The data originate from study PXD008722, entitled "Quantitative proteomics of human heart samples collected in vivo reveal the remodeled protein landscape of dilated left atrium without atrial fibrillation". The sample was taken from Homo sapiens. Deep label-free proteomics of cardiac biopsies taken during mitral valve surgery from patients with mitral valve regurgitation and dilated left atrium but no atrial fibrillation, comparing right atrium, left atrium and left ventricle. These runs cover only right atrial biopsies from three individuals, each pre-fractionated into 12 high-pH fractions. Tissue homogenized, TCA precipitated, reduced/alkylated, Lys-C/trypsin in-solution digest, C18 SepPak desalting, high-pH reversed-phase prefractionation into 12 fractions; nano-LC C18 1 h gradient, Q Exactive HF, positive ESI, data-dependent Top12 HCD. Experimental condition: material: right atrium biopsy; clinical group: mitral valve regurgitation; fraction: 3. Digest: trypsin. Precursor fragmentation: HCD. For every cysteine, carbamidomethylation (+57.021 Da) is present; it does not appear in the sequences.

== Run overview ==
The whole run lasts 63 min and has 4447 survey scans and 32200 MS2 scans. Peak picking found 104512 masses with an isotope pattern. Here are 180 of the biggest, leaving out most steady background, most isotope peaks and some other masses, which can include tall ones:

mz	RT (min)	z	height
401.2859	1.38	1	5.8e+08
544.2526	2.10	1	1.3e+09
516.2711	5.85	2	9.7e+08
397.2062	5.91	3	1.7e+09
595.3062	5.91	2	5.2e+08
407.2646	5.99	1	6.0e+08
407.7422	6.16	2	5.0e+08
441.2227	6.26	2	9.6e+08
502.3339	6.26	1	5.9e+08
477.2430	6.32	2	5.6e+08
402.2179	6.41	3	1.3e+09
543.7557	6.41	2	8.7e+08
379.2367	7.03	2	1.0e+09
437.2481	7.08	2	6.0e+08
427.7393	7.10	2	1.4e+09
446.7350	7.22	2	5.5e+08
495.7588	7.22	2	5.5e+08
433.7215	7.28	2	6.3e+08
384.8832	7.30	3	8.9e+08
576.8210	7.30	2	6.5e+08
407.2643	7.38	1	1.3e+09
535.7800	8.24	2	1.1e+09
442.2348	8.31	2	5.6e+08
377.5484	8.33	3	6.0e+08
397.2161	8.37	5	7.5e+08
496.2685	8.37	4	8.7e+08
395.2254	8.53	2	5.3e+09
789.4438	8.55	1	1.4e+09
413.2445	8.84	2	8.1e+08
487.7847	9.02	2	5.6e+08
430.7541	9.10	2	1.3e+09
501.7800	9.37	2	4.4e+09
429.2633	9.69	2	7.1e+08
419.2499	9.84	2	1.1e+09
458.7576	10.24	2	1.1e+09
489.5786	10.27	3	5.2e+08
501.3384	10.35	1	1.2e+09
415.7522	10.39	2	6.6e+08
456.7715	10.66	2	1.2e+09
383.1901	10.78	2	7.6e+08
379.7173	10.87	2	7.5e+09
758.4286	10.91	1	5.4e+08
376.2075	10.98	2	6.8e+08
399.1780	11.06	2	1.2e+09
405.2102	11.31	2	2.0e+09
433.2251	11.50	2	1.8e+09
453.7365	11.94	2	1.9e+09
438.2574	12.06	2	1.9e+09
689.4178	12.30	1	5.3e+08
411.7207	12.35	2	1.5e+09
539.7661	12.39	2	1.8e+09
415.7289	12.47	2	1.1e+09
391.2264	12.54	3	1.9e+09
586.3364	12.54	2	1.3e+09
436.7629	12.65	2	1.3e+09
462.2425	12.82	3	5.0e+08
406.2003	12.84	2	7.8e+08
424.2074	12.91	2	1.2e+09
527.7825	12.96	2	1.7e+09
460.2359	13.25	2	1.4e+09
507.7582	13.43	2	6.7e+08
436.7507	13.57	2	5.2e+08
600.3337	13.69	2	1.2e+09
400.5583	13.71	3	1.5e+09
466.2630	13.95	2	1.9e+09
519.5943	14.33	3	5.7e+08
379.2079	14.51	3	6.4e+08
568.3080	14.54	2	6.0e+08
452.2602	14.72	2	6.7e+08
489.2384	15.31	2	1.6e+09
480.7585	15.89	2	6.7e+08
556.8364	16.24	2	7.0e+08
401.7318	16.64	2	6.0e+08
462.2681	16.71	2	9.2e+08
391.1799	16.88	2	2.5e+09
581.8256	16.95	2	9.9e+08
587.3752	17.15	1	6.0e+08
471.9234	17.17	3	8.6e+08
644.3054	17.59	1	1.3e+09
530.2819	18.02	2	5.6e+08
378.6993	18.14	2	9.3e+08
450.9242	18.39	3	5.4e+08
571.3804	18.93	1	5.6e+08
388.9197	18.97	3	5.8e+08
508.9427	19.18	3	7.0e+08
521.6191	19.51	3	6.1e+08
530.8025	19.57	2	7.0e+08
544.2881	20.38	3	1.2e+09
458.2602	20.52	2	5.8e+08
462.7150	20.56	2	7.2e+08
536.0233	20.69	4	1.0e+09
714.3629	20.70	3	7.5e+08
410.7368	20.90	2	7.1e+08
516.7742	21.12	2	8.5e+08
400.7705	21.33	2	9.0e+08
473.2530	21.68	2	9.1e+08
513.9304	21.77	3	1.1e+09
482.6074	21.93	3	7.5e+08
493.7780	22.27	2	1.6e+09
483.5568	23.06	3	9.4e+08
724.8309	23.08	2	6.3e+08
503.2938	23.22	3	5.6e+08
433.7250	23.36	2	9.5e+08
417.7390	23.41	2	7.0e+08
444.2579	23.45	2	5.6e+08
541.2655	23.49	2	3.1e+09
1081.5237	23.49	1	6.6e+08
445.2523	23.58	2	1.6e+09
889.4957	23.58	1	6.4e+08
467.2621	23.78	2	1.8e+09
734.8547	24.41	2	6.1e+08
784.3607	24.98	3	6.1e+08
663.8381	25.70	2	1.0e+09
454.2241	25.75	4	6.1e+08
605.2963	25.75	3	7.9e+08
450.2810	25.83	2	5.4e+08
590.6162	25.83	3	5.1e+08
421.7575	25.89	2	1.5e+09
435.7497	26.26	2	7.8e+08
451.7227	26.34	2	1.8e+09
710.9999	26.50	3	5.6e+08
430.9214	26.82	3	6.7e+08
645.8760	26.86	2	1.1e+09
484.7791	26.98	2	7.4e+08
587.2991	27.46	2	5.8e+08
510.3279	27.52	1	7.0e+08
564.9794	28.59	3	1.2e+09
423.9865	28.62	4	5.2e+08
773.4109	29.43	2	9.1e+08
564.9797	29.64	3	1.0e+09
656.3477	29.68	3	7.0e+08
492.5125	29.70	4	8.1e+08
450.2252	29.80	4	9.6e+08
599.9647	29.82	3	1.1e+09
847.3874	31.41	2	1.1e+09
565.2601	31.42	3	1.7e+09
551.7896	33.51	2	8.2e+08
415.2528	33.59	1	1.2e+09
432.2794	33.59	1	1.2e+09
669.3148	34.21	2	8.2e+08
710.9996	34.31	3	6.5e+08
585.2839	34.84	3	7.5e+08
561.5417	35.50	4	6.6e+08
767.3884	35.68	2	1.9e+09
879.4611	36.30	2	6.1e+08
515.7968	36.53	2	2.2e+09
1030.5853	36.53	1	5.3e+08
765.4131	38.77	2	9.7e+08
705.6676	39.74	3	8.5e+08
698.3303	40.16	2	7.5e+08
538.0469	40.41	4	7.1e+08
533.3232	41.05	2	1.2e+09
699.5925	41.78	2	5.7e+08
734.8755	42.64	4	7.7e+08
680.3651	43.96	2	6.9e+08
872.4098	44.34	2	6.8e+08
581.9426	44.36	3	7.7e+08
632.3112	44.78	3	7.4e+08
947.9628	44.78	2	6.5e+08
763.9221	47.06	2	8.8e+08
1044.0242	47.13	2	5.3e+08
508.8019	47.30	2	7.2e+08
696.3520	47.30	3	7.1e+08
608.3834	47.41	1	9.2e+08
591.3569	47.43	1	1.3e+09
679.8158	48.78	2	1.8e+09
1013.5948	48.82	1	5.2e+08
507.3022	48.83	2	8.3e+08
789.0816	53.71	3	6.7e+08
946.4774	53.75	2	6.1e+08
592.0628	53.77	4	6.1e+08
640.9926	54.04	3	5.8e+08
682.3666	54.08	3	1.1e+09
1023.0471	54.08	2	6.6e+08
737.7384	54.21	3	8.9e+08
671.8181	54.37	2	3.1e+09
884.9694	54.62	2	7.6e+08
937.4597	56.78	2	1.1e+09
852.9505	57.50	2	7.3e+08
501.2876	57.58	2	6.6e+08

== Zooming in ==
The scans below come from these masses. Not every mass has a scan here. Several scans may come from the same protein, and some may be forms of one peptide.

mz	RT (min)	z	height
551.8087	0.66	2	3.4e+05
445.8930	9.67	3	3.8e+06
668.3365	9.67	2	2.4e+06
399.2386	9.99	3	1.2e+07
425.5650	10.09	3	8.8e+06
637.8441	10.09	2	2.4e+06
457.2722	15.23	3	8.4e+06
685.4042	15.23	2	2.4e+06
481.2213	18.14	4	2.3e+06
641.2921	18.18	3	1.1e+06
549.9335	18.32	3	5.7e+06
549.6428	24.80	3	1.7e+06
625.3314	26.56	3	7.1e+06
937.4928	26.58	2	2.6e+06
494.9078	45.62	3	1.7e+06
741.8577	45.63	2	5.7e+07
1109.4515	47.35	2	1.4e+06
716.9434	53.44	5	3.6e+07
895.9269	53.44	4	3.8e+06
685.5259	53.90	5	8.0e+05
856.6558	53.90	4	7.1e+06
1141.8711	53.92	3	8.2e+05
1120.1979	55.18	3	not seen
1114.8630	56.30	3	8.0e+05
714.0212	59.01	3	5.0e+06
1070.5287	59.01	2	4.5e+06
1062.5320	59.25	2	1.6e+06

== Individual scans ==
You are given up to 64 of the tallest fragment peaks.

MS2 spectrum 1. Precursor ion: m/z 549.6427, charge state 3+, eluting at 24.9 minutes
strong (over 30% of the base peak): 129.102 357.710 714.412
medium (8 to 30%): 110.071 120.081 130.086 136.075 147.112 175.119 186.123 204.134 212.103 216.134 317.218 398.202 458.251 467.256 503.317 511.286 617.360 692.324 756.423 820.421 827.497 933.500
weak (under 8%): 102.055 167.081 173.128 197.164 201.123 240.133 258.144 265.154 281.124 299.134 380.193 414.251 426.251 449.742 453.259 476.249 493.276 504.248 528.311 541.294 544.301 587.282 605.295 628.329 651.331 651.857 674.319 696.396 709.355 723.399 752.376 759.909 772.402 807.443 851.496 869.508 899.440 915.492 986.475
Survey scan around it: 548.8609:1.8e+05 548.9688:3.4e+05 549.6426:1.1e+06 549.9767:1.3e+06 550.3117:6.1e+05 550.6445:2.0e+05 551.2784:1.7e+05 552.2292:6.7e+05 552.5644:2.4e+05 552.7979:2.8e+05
Fragment matches: 147.112 -> y1 | 204.134 -> y2 | 317.218 -> y3 | 503.317 -> y5 | 617.360 -> y6 | 714.412 -> y7 | 357.710 -> y7++ | 827.497 -> y8 | 414.251 -> y8++ | 759.909 -> y14++ | 258.144 -> b2 | 504.248 -> b4 | 605.295 -> b5 | 692.324 -> b6 | 820.421 -> b7 | 933.500 -> b8 | 467.256 -> b8++ | 129.102 -> y1-H2O | 130.086 -> y1-NH3 | 186.123 -> y2-H2O | 696.396 -> y7-H2O | 240.133 -> b2-H2O | 541.294 -> b5-CH4SO | 587.282 -> b5-H2O | 628.329 -> b6-CH4SO | 674.319 -> b6-H2O | 756.423 -> b7-CH4SO | 869.508 -> b8-CH4SO | 915.492 -> b8-H2O | 458.251 -> b8-H2O++ | 476.249 -> a4 | 528.311 -> precursor-CH4SO+++ | 173.128 -> int. VT-CO | 201.123 -> int. VT | 212.103 -> int. PN | 216.134 -> int. SK | 281.124 -> int. PNS-H2O | 299.134 -> int. PNS | 398.202 -> int. PNSV | 511.286 -> int. PNSVL | 102.055 -> Imm-E
Potential peptides:
* KEM[+15.9949]VTSKLPNSVLGK | secure, 99%
Protein: EH domain-containing protein 4 (EHD4, Q9H223)

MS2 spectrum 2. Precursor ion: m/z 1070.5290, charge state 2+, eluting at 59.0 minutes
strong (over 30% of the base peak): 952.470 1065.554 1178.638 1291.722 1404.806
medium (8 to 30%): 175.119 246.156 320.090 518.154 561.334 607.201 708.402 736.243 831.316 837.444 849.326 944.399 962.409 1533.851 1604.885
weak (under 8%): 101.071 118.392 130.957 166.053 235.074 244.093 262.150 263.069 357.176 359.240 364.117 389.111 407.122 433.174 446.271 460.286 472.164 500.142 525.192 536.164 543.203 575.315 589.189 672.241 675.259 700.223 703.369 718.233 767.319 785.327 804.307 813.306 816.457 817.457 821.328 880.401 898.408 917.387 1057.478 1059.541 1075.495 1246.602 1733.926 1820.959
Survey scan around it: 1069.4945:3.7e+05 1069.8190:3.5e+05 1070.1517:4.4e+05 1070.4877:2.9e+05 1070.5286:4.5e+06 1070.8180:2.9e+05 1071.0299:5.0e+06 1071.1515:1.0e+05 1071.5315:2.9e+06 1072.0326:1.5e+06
Fragment matches: 175.119 -> y1 | 246.156 -> y2 | 359.240 -> y3 | 460.286 -> y4 | 561.334 -> y5 | 708.402 -> y6 | 837.444 -> y7 | 952.470 -> y8 | 1065.554 -> y9 | 1178.638 -> y10 | 1291.722 -> y11 | 1404.806 -> y12 | 1533.851 -> y13 | 1604.885 -> y14 | 1733.926 -> y15 | 1820.959 -> y16 | 320.090 -> b3 | 407.122 -> b4 | 536.164 -> b5 | 607.201 -> b6 | 736.243 -> b7 | 849.326 -> b8 | 962.409 -> b9 | 1075.495 -> b10 | 389.111 -> b4-H2O | 472.164 -> b5-CH4SO | 518.154 -> b5-H2O | 543.203 -> b6-CH4SO | 589.189 -> b6-H2O | 672.241 -> b7-CH4SO | 718.233 -> b7-H2O | 785.327 -> b8-CH4SO | 831.316 -> b8-H2O | 898.408 -> b9-CH4SO | 944.399 -> b9-H2O | 1057.478 -> b10-H2O | 821.328 -> a8 | 235.074 -> int. M[+15.9949]S | 263.069 -> int. DM[+15.9949] | 364.117 -> int. M[+15.9949]SE
Potential peptides:
* GDM[+15.9949]SEAELLILDEFTTLAR | secure, 99%
Protein: Ryanodine receptor 2 (RYR2, Q92736)

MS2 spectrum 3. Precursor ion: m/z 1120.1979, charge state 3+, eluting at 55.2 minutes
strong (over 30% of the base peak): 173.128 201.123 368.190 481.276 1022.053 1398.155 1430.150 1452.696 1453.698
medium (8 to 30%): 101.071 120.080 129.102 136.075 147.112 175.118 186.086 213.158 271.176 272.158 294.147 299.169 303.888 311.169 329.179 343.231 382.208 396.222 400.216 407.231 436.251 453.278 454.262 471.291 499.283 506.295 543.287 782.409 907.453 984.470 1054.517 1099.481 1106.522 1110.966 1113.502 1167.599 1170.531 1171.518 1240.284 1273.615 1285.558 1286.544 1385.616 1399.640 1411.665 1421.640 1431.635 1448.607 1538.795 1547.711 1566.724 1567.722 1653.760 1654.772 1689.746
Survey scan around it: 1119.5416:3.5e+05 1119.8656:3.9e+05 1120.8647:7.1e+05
Fragment matches: 147.112 -> y1 | 294.147 -> y2 | 407.231 -> y3 | 506.295 -> y4 | 782.409 -> y6 | 984.470 -> y8 | 1099.481 -> y9 | 1170.531 -> y10 | 1285.558 -> y11 | 1448.607 -> y12 | 1430.150 -> y26++ | 201.123 -> b2 | 272.158 -> b3 | 329.179 -> b4 | 499.283 -> b6 | 129.102 -> y1-H2O | 343.231 -> y3-CH4SO | 1398.155 -> y26-CH4SO++ | 1421.640 -> y26-NH3++ | 311.169 -> b4-H2O | 368.190 -> b5-H2O | 481.276 -> b6-H2O | 173.128 -> a2 | 471.291 -> a6 | 186.086 -> int. AGG | 213.158 -> int. VL | 299.169 -> int. AGGL | 396.222 -> int. PGAGL | 543.287 -> int. PGAGLF | 120.080 -> Imm-F | 136.075 -> Imm-Y
Potential peptides:
* TVAGGLPGAGLFGPKNDLEDYDADSDFEVLM[+15.9949]K selected as M+1 | probable, 90%
Protein: Ryanodine receptor 2 (RYR2, Q92736)

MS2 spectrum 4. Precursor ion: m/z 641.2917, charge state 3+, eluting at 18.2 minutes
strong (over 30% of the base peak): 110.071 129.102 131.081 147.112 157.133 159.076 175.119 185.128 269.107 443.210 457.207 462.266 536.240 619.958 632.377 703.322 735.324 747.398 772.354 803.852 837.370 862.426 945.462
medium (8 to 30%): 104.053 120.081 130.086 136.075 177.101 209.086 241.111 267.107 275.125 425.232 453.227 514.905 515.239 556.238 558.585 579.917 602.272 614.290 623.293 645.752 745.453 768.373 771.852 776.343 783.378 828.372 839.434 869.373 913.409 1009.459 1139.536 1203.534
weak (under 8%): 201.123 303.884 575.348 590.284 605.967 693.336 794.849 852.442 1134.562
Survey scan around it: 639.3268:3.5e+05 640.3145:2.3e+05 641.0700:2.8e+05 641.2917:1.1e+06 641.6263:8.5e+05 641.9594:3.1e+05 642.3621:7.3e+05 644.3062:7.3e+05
Fragment matches: 175.119 -> y1 | 462.266 -> y4 | 575.348 -> y5 | 632.377 -> y6 | 747.398 -> y7 | 862.426 -> y8 | 1009.459 -> y9 | 1203.534 -> y11 | 602.272 -> y11++ | 735.324 -> y13++ | 803.852 -> y14++ | 536.240 -> y14+++ | 869.373 -> y15++ | 579.917 -> y15+++ | 185.128 -> b2 | 453.227 -> b4 | 590.284 -> b5 | 776.343 -> b7 | 913.409 -> b8 | 457.207 -> b8++ | 645.752 -> b11++ | 945.462 -> y9-CH4SO | 1139.536 -> y11-CH4SO | 703.322 -> y13-CH4SO++ | 771.852 -> y14-CH4SO++ | 794.849 -> y14-H2O++ | 837.370 -> y15-CH4SO++ | 157.133 -> a2 | 425.232 -> a4 | 619.958 -> precursor-CH4SO+++ | 201.123 -> int. IS | 241.111 -> int. MH-CO | 267.107 -> int. HE | 269.107 -> int. MH | 275.125 -> int. HH | 104.053 -> Imm-M | 110.071 -> Imm-H
Potential peptides:
* AIMHHEGHM[+15.9949]DDGISLSR | secure, 99%
Protein: Ryanodine receptor 2 (RYR2, Q92736)

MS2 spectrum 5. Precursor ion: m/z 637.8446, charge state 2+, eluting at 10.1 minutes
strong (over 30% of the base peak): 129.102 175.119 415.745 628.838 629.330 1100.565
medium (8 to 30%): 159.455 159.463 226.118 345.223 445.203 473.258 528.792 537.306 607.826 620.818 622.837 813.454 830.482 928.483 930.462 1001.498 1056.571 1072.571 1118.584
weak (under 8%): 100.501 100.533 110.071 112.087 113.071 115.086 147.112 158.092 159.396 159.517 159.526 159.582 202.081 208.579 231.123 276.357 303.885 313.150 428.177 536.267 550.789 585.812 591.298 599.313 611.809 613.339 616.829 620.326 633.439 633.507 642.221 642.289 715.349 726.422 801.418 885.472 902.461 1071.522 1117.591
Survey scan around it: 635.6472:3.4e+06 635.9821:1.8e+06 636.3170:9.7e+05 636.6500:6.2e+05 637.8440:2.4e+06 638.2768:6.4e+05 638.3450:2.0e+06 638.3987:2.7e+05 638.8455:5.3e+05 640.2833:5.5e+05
Fragment matches: 175.119 -> y1 | 345.223 -> y3 | 830.482 -> y7 | 415.745 -> y7++ | 473.258 -> y8++ | 537.306 -> y9++ | 202.081 -> b2 | 445.203 -> b4 | 801.418 -> b7 | 930.462 -> b8 | 1001.498 -> b9 | 1100.565 -> b10 | 550.789 -> b10++ | 158.092 -> y1-NH3 | 613.339 -> y5-NH3 | 726.422 -> y6-NH3 | 813.454 -> y7-NH3 | 928.483 -> y8-NH3 | 1056.571 -> y9-NH3 | 528.792 -> y9-NH3++ | 585.812 -> y10-NH3++ | 313.150 -> b3-NH3 | 428.177 -> b4-NH3 | 902.461 -> a8 | 1072.571 -> a10 | 628.838 -> precursor-H2O++ | 629.330 -> precursor-NH3++ | 112.087 -> Imm-R-NH3
Potential peptides:
* SNKDSLREAVR | secure, 99%
Protein: Ryanodine receptor 2 (RYR2, Q92736)

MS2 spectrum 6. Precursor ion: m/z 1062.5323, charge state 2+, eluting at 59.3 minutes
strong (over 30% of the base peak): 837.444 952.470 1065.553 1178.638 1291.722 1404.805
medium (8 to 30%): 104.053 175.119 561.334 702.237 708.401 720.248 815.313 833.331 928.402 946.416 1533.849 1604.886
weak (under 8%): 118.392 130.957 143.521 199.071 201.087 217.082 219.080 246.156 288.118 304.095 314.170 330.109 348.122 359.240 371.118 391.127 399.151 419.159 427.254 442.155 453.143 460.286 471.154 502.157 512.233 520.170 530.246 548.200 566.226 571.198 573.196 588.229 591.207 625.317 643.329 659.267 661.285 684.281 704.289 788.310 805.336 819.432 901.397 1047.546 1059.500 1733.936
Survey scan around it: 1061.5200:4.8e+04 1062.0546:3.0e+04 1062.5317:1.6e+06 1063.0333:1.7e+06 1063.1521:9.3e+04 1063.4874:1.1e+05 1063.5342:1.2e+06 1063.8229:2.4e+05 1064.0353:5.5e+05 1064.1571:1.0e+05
Relative to scan 2, the neutral mass is about 15.99 Da lighter. Shared peaks include scan 2's y8, y9, y10, y11, y12, y13, y14 and y15. Moved by the same mass: that scan's b3 to 304.095, b4 to 391.127, b5 to 520.170, b6 to 591.207, b7 to 720.248.
Fragment matches: 175.119 -> y1 | 246.156 -> y2 | 359.240 -> y3 | 460.286 -> y4 | 561.334 -> y5 | 708.401 -> y6 | 837.444 -> y7 | 952.470 -> y8 | 1065.553 -> y9 | 1178.638 -> y10 | 1291.722 -> y11 | 1404.805 -> y12 | 1533.849 -> y13 | 1604.886 -> y14 | 1733.936 -> y15 | 304.095 -> b3 | 391.127 -> b4 | 520.170 -> b5 | 591.207 -> b6 | 720.248 -> b7 | 833.331 -> b8 | 946.416 -> b9 | 1059.500 -> b10 | 819.432 -> y7-H2O | 1047.546 -> y9-H2O | 502.157 -> b5-H2O | 573.196 -> b6-H2O | 702.237 -> b7-H2O | 928.402 -> b9-H2O | 805.336 -> a8 | 199.071 -> int. SE-H2O | 201.087 -> int. EA | 217.082 -> int. SE | 219.080 -> int. MS | 288.118 -> int. SEA | 314.170 -> int. AEL | 330.109 -> int. MSE-H2O | 348.122 -> int. MSE | 419.159 -> int. MSEA | 427.254 -> int. AELL | 104.053 -> Imm-M
Potential peptides:
* GDMSEAELLILDEFTTLAR | secure, 99%
Protein: Ryanodine receptor 2 (RYR2, Q92736)

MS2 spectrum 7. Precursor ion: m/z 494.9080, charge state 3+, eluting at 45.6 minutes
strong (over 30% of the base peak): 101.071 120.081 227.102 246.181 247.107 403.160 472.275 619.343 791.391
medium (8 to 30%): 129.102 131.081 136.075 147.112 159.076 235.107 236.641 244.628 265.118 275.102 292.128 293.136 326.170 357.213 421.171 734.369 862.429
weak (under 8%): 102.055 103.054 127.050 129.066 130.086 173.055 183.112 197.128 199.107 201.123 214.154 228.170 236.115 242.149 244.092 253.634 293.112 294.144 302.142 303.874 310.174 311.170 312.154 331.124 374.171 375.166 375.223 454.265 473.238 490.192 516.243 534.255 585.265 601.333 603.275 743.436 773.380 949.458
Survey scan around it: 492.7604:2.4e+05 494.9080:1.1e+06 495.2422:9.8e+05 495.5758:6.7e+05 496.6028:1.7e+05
Fragment matches: 147.112 -> y1 | 246.181 -> y2 | 375.223 -> y3 | 472.275 -> y4 | 236.641 -> y4++ | 619.343 -> y5 | 310.174 -> y5++ | 734.369 -> y6 | 791.391 -> y7 | 862.429 -> y8 | 949.458 -> y9 | 293.112 -> b2 | 421.171 -> b3 | 534.255 -> b4 | 129.102 -> y1-H2O | 130.086 -> y1-NH3 | 228.170 -> y2-H2O | 357.213 -> y3-H2O | 454.265 -> y4-H2O | 601.333 -> y5-H2O | 773.380 -> y7-H2O | 275.102 -> b2-H2O | 403.160 -> b3-H2O | 516.243 -> b4-H2O | 603.275 -> b5-H2O | 102.055 -> a1 | 265.118 -> a2 | 129.066 -> int. AG | 131.081 -> int. SA-CO | 159.076 -> int. SA | 173.055 -> int. GD | 183.112 -> int. IS-H2O | 199.107 -> int. PE-CO | 201.123 -> int. IS | 214.154 -> int. QI-CO | 227.102 -> int. PE | 242.149 -> int. QI | 244.092 -> int. AGD | 292.128 -> int. YQ | 326.170 -> int. PEV | 331.124 -> int. SAGD | 374.171 -> int. FPE | 473.238 -> int. FPEV | 101.071 -> Imm-Q | 120.081 -> Imm-F | 136.075 -> Imm-Y
Potential peptides:
* EYQISAGDFPEVK | secure, 99%
Protein: EH domain-containing protein 4 (EHD4, Q9H223)

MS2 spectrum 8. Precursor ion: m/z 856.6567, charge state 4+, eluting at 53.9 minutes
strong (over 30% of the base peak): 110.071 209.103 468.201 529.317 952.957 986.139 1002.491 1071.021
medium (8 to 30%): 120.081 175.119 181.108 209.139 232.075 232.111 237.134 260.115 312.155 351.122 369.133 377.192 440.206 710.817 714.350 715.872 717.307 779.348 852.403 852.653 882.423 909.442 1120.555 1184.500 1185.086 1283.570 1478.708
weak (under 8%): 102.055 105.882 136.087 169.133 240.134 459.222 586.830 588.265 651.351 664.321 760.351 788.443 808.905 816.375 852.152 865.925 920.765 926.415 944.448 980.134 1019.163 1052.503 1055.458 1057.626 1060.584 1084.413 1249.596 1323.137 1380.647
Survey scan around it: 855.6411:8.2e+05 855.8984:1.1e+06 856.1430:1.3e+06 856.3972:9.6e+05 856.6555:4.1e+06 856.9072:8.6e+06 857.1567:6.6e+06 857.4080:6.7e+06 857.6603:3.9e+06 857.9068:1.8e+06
Fragment matches: 175.119 -> y1 | 788.443 -> y7 | 1057.626 -> y9 | 529.317 -> y9++ | 586.830 -> y10++ | 651.351 -> y11++ | 715.872 -> y12++ | 808.905 -> y14++ | 865.925 -> y15++ | 909.442 -> y16++ | 952.957 -> y17++ | 1002.491 -> y18++ | 1071.021 -> y19++ | 714.350 -> y19+++ | 1120.555 -> y20++ | 1185.086 -> y21++ | 1249.596 -> y22++ | 1323.137 -> y23++ | 882.423 -> y23+++ | 1380.647 -> y24++ | 920.765 -> y24+++ | 1478.708 -> y26++ | 986.139 -> y26+++ | 1019.163 -> y27+++ | 209.103 -> b2 | 369.133 -> b3 | 468.201 -> b4 | 664.321 -> b6 | 779.348 -> b7 | 926.415 -> b8 | 1055.458 -> b9 | 1184.500 -> b10 | 1283.570 -> b11 | 710.817 -> b12++ | 760.351 -> b13++ | 944.448 -> y17-NH3++ | 351.122 -> b3-H2O | 181.108 -> a2 | 440.206 -> a4 | 852.152 -> precursor-H2O++++ | 852.403 -> precursor-NH3++++ | 209.139 -> int. VH-CO | 232.075 -> int. AC | 237.134 -> int. VH | 312.155 -> int. PVD | 459.222 -> int. PVDF | 588.265 -> int. PVDFE | 717.307 -> int. PVDFEE | 102.055 -> Imm-E | 110.071 -> Imm-H | 120.081 -> Imm-F | 852.653 -> precursor-NH3++++ M+1
Potential peptides:
* HACVPVDFEEVHVSSNADEEDIRNAIMAIR | secure, 99%
Protein: Isocitrate dehydrogenase [NAD] subunit gamma, mitochondrial (IDH3G, P51553)

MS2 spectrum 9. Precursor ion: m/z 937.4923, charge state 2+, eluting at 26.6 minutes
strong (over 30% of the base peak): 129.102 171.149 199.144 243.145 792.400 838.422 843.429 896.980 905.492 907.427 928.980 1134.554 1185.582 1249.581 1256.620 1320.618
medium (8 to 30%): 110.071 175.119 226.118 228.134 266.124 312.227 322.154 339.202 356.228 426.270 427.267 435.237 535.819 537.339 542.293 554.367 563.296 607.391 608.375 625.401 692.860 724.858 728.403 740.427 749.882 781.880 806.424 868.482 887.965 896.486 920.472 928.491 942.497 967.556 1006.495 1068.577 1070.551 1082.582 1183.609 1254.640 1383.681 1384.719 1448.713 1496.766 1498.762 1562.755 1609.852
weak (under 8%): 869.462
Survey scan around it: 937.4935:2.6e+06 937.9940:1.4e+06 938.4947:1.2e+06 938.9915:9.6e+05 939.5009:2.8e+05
Fragment matches: 175.119 -> y1 | 322.154 -> y2 | 435.237 -> y3 | 563.296 -> y4 | 792.400 -> y6 | 907.427 -> y7 | 1006.495 -> y8 | 1134.554 -> y9 | 1249.581 -> y10 | 1320.618 -> y11 | 1448.713 -> y12 | 724.858 -> y12++ | 1562.755 -> y13 | 781.880 -> y13++ | 838.422 -> y14++ | 887.965 -> y15++ | 199.144 -> b2 | 312.227 -> b3 | 426.270 -> b4 | 554.367 -> b5 | 625.401 -> b6 | 740.427 -> b7 | 868.482 -> b8 | 967.556 -> b9 | 1082.582 -> b10 | 728.403 -> y6-CH4SO | 843.429 -> y7-CH4SO | 942.497 -> y8-CH4SO | 1070.551 -> y9-CH4SO | 1185.582 -> y10-CH4SO | 1256.620 -> y11-CH4SO | 1384.719 -> y12-CH4SO | 692.860 -> y12-CH4SO++ | 1498.762 -> y13-CH4SO | 749.882 -> y13-CH4SO++ | 806.424 -> y14-CH4SO++ | 537.339 -> b5-NH3 | 607.391 -> b6-H2O | 608.375 -> b6-NH3 | 171.149 -> a2 | 905.492 -> precursor-CH4SO++ | 928.491 -> precursor-H2O++ | 928.980 -> precursor-NH3++ | 228.134 -> int. LN | 243.145 -> int. NK | 356.228 -> int. LNK | 427.267 -> int. LNKA
Potential peptides:
* VVLNKADQVDTQQLM[+15.9949]R | secure, 99%
Protein: EH domain-containing protein 4 (EHD4, Q9H223)

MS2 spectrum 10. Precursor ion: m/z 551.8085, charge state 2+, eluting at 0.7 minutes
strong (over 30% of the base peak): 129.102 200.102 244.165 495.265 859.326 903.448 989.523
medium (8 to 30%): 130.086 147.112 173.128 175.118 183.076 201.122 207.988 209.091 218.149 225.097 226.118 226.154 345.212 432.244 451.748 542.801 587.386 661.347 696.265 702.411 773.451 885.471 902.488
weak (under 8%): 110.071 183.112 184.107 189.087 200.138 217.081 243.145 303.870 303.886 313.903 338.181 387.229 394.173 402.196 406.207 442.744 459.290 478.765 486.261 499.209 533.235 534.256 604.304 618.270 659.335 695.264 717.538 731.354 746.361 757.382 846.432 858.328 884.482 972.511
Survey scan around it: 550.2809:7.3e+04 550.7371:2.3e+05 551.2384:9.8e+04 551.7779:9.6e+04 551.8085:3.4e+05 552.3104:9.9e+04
Fragment matches: 147.112 -> y1 | 244.165 -> y2 | 459.290 -> y4 | 587.386 -> y5 | 702.411 -> y6 | 773.451 -> y7 | 387.229 -> y7++ | 902.488 -> y8 | 451.748 -> y8++ | 989.523 -> y9 | 495.265 -> y9++ | 201.122 -> b2 | 731.354 -> b7 | 129.102 -> y1-H2O | 130.086 -> y1-NH3 | 226.154 -> y2-H2O | 884.482 -> y8-H2O | 885.471 -> y8-NH3 | 442.744 -> y8-H2O++ | 486.261 -> y9-H2O++ | 183.112 -> b2-H2O | 173.128 -> a2 | 542.801 -> precursor-H2O++ | 402.196 -> int. ADKS
Potential peptides:
* ISEADKSKPK | secure, 99%
Protein: Leucine--tRNA ligase, mitochondrial (LARS2, Q15031)
Probable co-eluting peptide: AQGGQTQSPTK (2+, m/z 551.78): 200.102 -> b2 | 345.212 -> y3 | 432.244 -> y4 | 661.347 -> y6 | 846.432 -> y8 | 903.448 -> y9

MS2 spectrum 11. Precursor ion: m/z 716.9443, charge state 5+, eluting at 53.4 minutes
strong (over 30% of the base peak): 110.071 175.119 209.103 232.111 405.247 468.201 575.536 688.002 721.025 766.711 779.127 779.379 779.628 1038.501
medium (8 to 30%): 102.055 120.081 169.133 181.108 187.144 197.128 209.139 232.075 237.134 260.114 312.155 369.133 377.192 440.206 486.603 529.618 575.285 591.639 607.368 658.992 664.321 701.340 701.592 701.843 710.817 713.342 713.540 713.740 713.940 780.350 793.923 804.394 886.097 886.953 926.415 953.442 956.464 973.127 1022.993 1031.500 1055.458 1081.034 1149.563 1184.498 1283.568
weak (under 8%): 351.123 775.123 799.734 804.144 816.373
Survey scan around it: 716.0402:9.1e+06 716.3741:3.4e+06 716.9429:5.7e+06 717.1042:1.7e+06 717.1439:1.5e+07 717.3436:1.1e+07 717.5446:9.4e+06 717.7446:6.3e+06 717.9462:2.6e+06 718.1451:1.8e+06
Compared with scan 8, this peptide measures about 157.09 Da heavier. Shared peaks include that scan's b4, b6, b8, b9, b10, b11, b12++ and y1. Moved by the same mass, divided by the ion's charge: scan 8's y17++ to 1031.500 (y18++ here), y18++ to 1081.034 (y19++ here), y19++ to 1149.563 (y20++ here), y19+++ to 766.711 (y20+++ here), y24+++ to 973.127 (y25+++ here).
Fragment matches: 175.119 -> y1 | 607.368 -> y10++ | 405.247 -> y10+++ | 486.603 -> y12+++ | 793.923 -> y13++ | 529.618 -> y13+++ | 886.953 -> y15++ | 591.639 -> y15+++ | 658.992 -> y17+++ | 1031.500 -> y18++ | 688.002 -> y18+++ | 1081.034 -> y19++ | 721.025 -> y19+++ | 1149.563 -> y20++ | 766.711 -> y20+++ | 799.734 -> y21+++ | 973.127 -> y25+++ | 1038.501 -> y27+++ | 209.103 -> b2 | 369.133 -> b3 | 468.201 -> b4 | 664.321 -> b6 | 926.415 -> b8 | 1055.458 -> b9 | 1184.498 -> b10 | 1283.568 -> b11 | 710.817 -> b12++ | 1022.993 -> y18-NH3++ | 351.123 -> b3-H2O | 181.108 -> a2 | 440.206 -> a4 | 713.342 -> precursor-H2O^5 | 713.540 -> precursor-NH3^5 | 169.133 -> int. VP-CO | 197.128 -> int. VP | 209.139 -> int. VH-CO | 232.075 -> int. AC | 237.134 -> int. VH | 312.155 -> int. PVD | 102.055 -> Imm-E | 110.071 -> Imm-H | 120.081 -> Imm-F | 713.740 -> precursor-NH3^5 M+1 | 713.940 -> precursor-NH3^5 M+2
Potential peptides:
* HACVPVDFEEVHVSSN[+0.9840]ADEEDIRNAIMAIRR | probable, 95%
Protein: Isocitrate dehydrogenase [NAD] subunit gamma, mitochondrial (IDH3G, P51553)

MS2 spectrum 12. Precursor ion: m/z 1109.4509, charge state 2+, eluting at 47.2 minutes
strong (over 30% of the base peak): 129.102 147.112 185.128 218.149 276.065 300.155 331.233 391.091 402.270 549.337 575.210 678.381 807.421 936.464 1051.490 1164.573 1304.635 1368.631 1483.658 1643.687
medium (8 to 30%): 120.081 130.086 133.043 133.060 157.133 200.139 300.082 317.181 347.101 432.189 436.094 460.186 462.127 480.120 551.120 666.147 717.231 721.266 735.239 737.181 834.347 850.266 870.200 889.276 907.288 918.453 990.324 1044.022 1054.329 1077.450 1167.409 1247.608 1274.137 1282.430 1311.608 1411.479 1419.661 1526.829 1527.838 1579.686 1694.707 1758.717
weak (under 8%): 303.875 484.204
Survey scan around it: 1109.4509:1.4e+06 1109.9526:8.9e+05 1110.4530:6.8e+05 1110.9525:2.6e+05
Fragment matches: 147.112 -> y1 | 218.149 -> y2 | 331.233 -> y3 | 402.270 -> y4 | 549.337 -> y5 | 678.381 -> y6 | 807.421 -> y7 | 936.464 -> y8 | 1051.490 -> y9 | 1164.573 -> y10 | 1311.608 -> y11 | 1368.631 -> y12 | 1483.658 -> y13 | 1643.687 -> y14 | 1758.717 -> y15 | 185.128 -> b2 | 300.155 -> b3 | 460.186 -> b4 | 575.210 -> b5 | 735.239 -> b6 | 850.266 -> b7 | 907.288 -> b8 | 1054.329 -> b9 | 1167.409 -> b10 | 1282.430 -> b11 | 1411.479 -> b12 | 129.102 -> y1-H2O | 130.086 -> y1-NH3 | 200.139 -> y2-H2O | 918.453 -> y8-H2O | 1247.608 -> y11-CH4SO | 1304.635 -> y12-CH4SO | 1419.661 -> y13-CH4SO | 1579.686 -> y14-CH4SO | 1694.707 -> y15-CH4SO | 717.231 -> b6-H2O | 889.276 -> b8-H2O | 990.324 -> b9-CH4SO | 157.133 -> a2 | 432.189 -> a4 | 1077.450 -> precursor-CH4SO++ | 276.065 -> int. DC | 347.101 -> int. ADC | 391.091 -> int. DCD | 436.094 -> int. CDC | 462.127 -> int. ADCD | 480.120 -> int. CDGM[+15.9949] | 551.120 -> int. DCDC | 120.081 -> Imm-F | 133.043 -> Imm-C(cam)
Potential peptides:
* LADCDCDGM[+15.9949]LDEEEFALAK | secure, 99%
Protein: EH domain-containing protein 4 (EHD4, Q9H223)

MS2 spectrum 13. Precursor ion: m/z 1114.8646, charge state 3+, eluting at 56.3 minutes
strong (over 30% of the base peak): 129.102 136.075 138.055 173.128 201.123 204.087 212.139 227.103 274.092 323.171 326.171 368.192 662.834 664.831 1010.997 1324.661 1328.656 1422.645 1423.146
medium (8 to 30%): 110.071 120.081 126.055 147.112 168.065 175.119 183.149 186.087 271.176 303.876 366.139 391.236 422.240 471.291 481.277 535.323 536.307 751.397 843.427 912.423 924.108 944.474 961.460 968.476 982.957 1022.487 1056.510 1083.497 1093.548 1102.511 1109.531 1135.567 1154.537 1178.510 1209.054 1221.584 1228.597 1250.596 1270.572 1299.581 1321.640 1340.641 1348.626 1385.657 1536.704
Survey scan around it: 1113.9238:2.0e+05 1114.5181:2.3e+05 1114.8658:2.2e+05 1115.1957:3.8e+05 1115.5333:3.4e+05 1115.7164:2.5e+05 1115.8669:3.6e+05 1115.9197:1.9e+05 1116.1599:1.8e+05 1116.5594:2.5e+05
Fragment matches: 147.112 -> y1 | 391.236 -> y3 | 968.476 -> y8 | 1083.497 -> y9 | 1154.537 -> y10 | 1422.645 -> y26++ | 201.123 -> b2 | 129.102 -> y1-H2O | 368.192 -> b5-H2O | 481.277 -> b6-H2O | 173.128 -> a2 | 186.087 -> int. AGG | 120.081 -> Imm-F | 136.075 -> Imm-Y | 1423.146 -> y26++ M+1
Potential peptides:
* TVAGGLPGAGLFGPKN[+0.9840]DLEDYDADSDFEVLMK | uncertain, 45%
* anything else | uncertain, 55%
Protein: Ryanodine receptor 2 (RYR2, Q92736), if the peptide is right

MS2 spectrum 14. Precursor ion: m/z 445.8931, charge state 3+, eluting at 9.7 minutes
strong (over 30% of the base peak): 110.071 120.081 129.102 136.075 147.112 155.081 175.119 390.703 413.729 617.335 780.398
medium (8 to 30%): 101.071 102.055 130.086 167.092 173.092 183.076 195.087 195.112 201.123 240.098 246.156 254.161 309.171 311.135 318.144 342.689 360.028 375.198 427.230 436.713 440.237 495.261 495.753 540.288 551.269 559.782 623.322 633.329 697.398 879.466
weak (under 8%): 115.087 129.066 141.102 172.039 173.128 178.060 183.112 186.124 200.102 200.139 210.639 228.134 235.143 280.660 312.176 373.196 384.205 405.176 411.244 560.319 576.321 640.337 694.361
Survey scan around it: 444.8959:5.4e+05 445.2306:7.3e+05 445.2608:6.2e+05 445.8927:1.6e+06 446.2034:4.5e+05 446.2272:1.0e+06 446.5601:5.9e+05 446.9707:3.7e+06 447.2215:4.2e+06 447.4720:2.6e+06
Fragment matches: 175.119 -> y1 | 246.156 -> y2 | 375.198 -> y3 | 560.319 -> y5 | 280.660 -> y5++ | 617.335 -> y6 | 309.171 -> y6++ | 780.398 -> y7 | 390.703 -> y7++ | 879.466 -> y8 | 440.237 -> y8++ | 495.261 -> y9-H2O++ | 495.753 -> y9-NH3++ | 559.782 -> y10-NH3++ | 183.076 -> b2-H2O | 311.135 -> b3-H2O | 102.055 -> a1 | 173.092 -> a2 | 427.230 -> int. AQQV | 101.071 -> Imm-Q | 136.075 -> Imm-Y
Potential peptides:
* EAQQVYGGKEAR | secure, 99%
Protein: Prostaglandin E synthase 2 (PTGES2, Q9H7Z7)

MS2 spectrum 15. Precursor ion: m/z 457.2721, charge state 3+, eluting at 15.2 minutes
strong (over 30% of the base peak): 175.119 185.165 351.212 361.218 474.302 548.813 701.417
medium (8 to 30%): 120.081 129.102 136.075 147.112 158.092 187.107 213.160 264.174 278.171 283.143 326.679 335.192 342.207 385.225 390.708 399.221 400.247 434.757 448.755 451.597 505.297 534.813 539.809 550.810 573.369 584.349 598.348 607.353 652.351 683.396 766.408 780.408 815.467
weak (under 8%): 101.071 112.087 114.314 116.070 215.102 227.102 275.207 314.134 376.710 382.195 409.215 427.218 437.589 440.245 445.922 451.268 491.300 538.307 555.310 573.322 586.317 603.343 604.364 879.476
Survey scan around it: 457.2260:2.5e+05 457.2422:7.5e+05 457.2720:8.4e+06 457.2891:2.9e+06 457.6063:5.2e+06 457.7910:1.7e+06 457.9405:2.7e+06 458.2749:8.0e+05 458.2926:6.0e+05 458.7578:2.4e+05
Fragment matches: 175.119 -> y1 | 361.218 -> y3 | 474.302 -> y4 | 573.369 -> y5 | 815.467 -> y7 | 550.810 -> y9++ | 278.171 -> b4++ | 335.192 -> b5++ | 399.221 -> b6++ | 448.755 -> b7++ | 505.297 -> b8++ | 548.813 -> b9++ | 598.348 -> b10++ | 158.092 -> y1-NH3 | 538.307 -> b4-NH3 | 652.351 -> b5-NH3 | 326.679 -> b5-NH3++ | 780.408 -> b6-NH3 | 390.708 -> b6-NH3++ | 879.476 -> b7-NH3 | 440.245 -> b7-NH3++ | 539.809 -> b9-H2O++ | 451.268 -> precursor-H2O+++ | 451.597 -> precursor-NH3+++ | 185.165 -> int. VL-CO | 187.107 -> int. SV | 213.160 -> int. VL | 101.071 -> Imm-Q | 112.087 -> Imm-R-NH3
Potential peptides:
* LRRENQVLSVR | secure, 99%
Protein: Bone marrow stromal antigen 2 (BST2, Q10589)

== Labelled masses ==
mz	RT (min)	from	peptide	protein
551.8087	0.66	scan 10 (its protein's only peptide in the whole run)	ISEADKSKPK	LARS2 (rests on one peptide)
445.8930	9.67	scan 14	EAQQVYGGKEAR	PTGES2
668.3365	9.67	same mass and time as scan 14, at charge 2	EAQQVYGGKEAR	PTGES2
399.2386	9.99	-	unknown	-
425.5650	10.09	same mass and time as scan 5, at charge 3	SNKDSLREAVR	RYR2
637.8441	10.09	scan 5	SNKDSLREAVR	RYR2
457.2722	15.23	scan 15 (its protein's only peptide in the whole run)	LRRENQVLSVR	BST2 (rests on one peptide)
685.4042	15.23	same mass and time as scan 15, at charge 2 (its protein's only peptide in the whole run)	LRRENQVLSVR	BST2 (rests on one peptide)
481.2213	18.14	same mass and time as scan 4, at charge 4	AIMHHEGHM[+15.9949]DDGISLSR	RYR2
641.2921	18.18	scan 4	AIMHHEGHM[+15.9949]DDGISLSR	RYR2
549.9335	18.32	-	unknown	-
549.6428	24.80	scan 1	KEM[+15.9949]VTSKLPNSVLGK	EHD4
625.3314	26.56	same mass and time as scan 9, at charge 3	VVLNKADQVDTQQLM[+15.9949]R	EHD4
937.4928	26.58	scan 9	VVLNKADQVDTQQLM[+15.9949]R	EHD4
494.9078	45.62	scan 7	EYQISAGDFPEVK	EHD4
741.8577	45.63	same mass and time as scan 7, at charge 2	EYQISAGDFPEVK	EHD4
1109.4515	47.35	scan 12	LADCDCDGM[+15.9949]LDEEEFALAK	EHD4
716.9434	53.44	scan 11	HACVPVDFEEVHVSSN[+0.9840]ADEEDIRNAIMAIRR	IDH3G
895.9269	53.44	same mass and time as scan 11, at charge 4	HACVPVDFEEVHVSSN[+0.9840]ADEEDIRNAIMAIRR	IDH3G
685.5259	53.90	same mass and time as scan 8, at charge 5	HACVPVDFEEVHVSSNADEEDIRNAIMAIR	IDH3G
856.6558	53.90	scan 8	HACVPVDFEEVHVSSNADEEDIRNAIMAIR	IDH3G
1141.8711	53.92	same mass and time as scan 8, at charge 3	HACVPVDFEEVHVSSNADEEDIRNAIMAIR	IDH3G
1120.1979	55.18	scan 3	TVAGGLPGAGLFGPKNDLEDYDADSDFEVLM[+15.9949]K selected as M+1	RYR2
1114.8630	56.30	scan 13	TVAGGLPGAGLFGPKN[+0.9840]DLEDYDADSDFEVLMK (only a guess)	RYR2, if the peptide is right
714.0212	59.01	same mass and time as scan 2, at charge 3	GDM[+15.9949]SEAELLILDEFTTLAR	RYR2
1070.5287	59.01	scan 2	GDM[+15.9949]SEAELLILDEFTTLAR	RYR2
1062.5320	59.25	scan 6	GDMSEAELLILDEFTTLAR	RYR2

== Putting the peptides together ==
- Scans 1, 7, 9 and 12: 4 peptides of EH domain-containing protein 4 (EHD4, Q9H223). These scans cover residues 219-234, 348-360, 472-486 and 490-508 of its 541 residues.
- Scans 2, 3, 4, 5 and 6: 4 peptides of Ryanodine receptor 2 (RYR2, Q92736). These scans cover residues 391-407, 1045-1055, 1317-1348 and 3346-3364 of its 4967 residues. Scan 13 may belong here too.
- Scans 8 and 11: 2 peptides of Isocitrate dehydrogenase [NAD] subunit gamma, mitochondrial (IDH3G, P51553). These scans cover residues 79-109 of its 393 residues.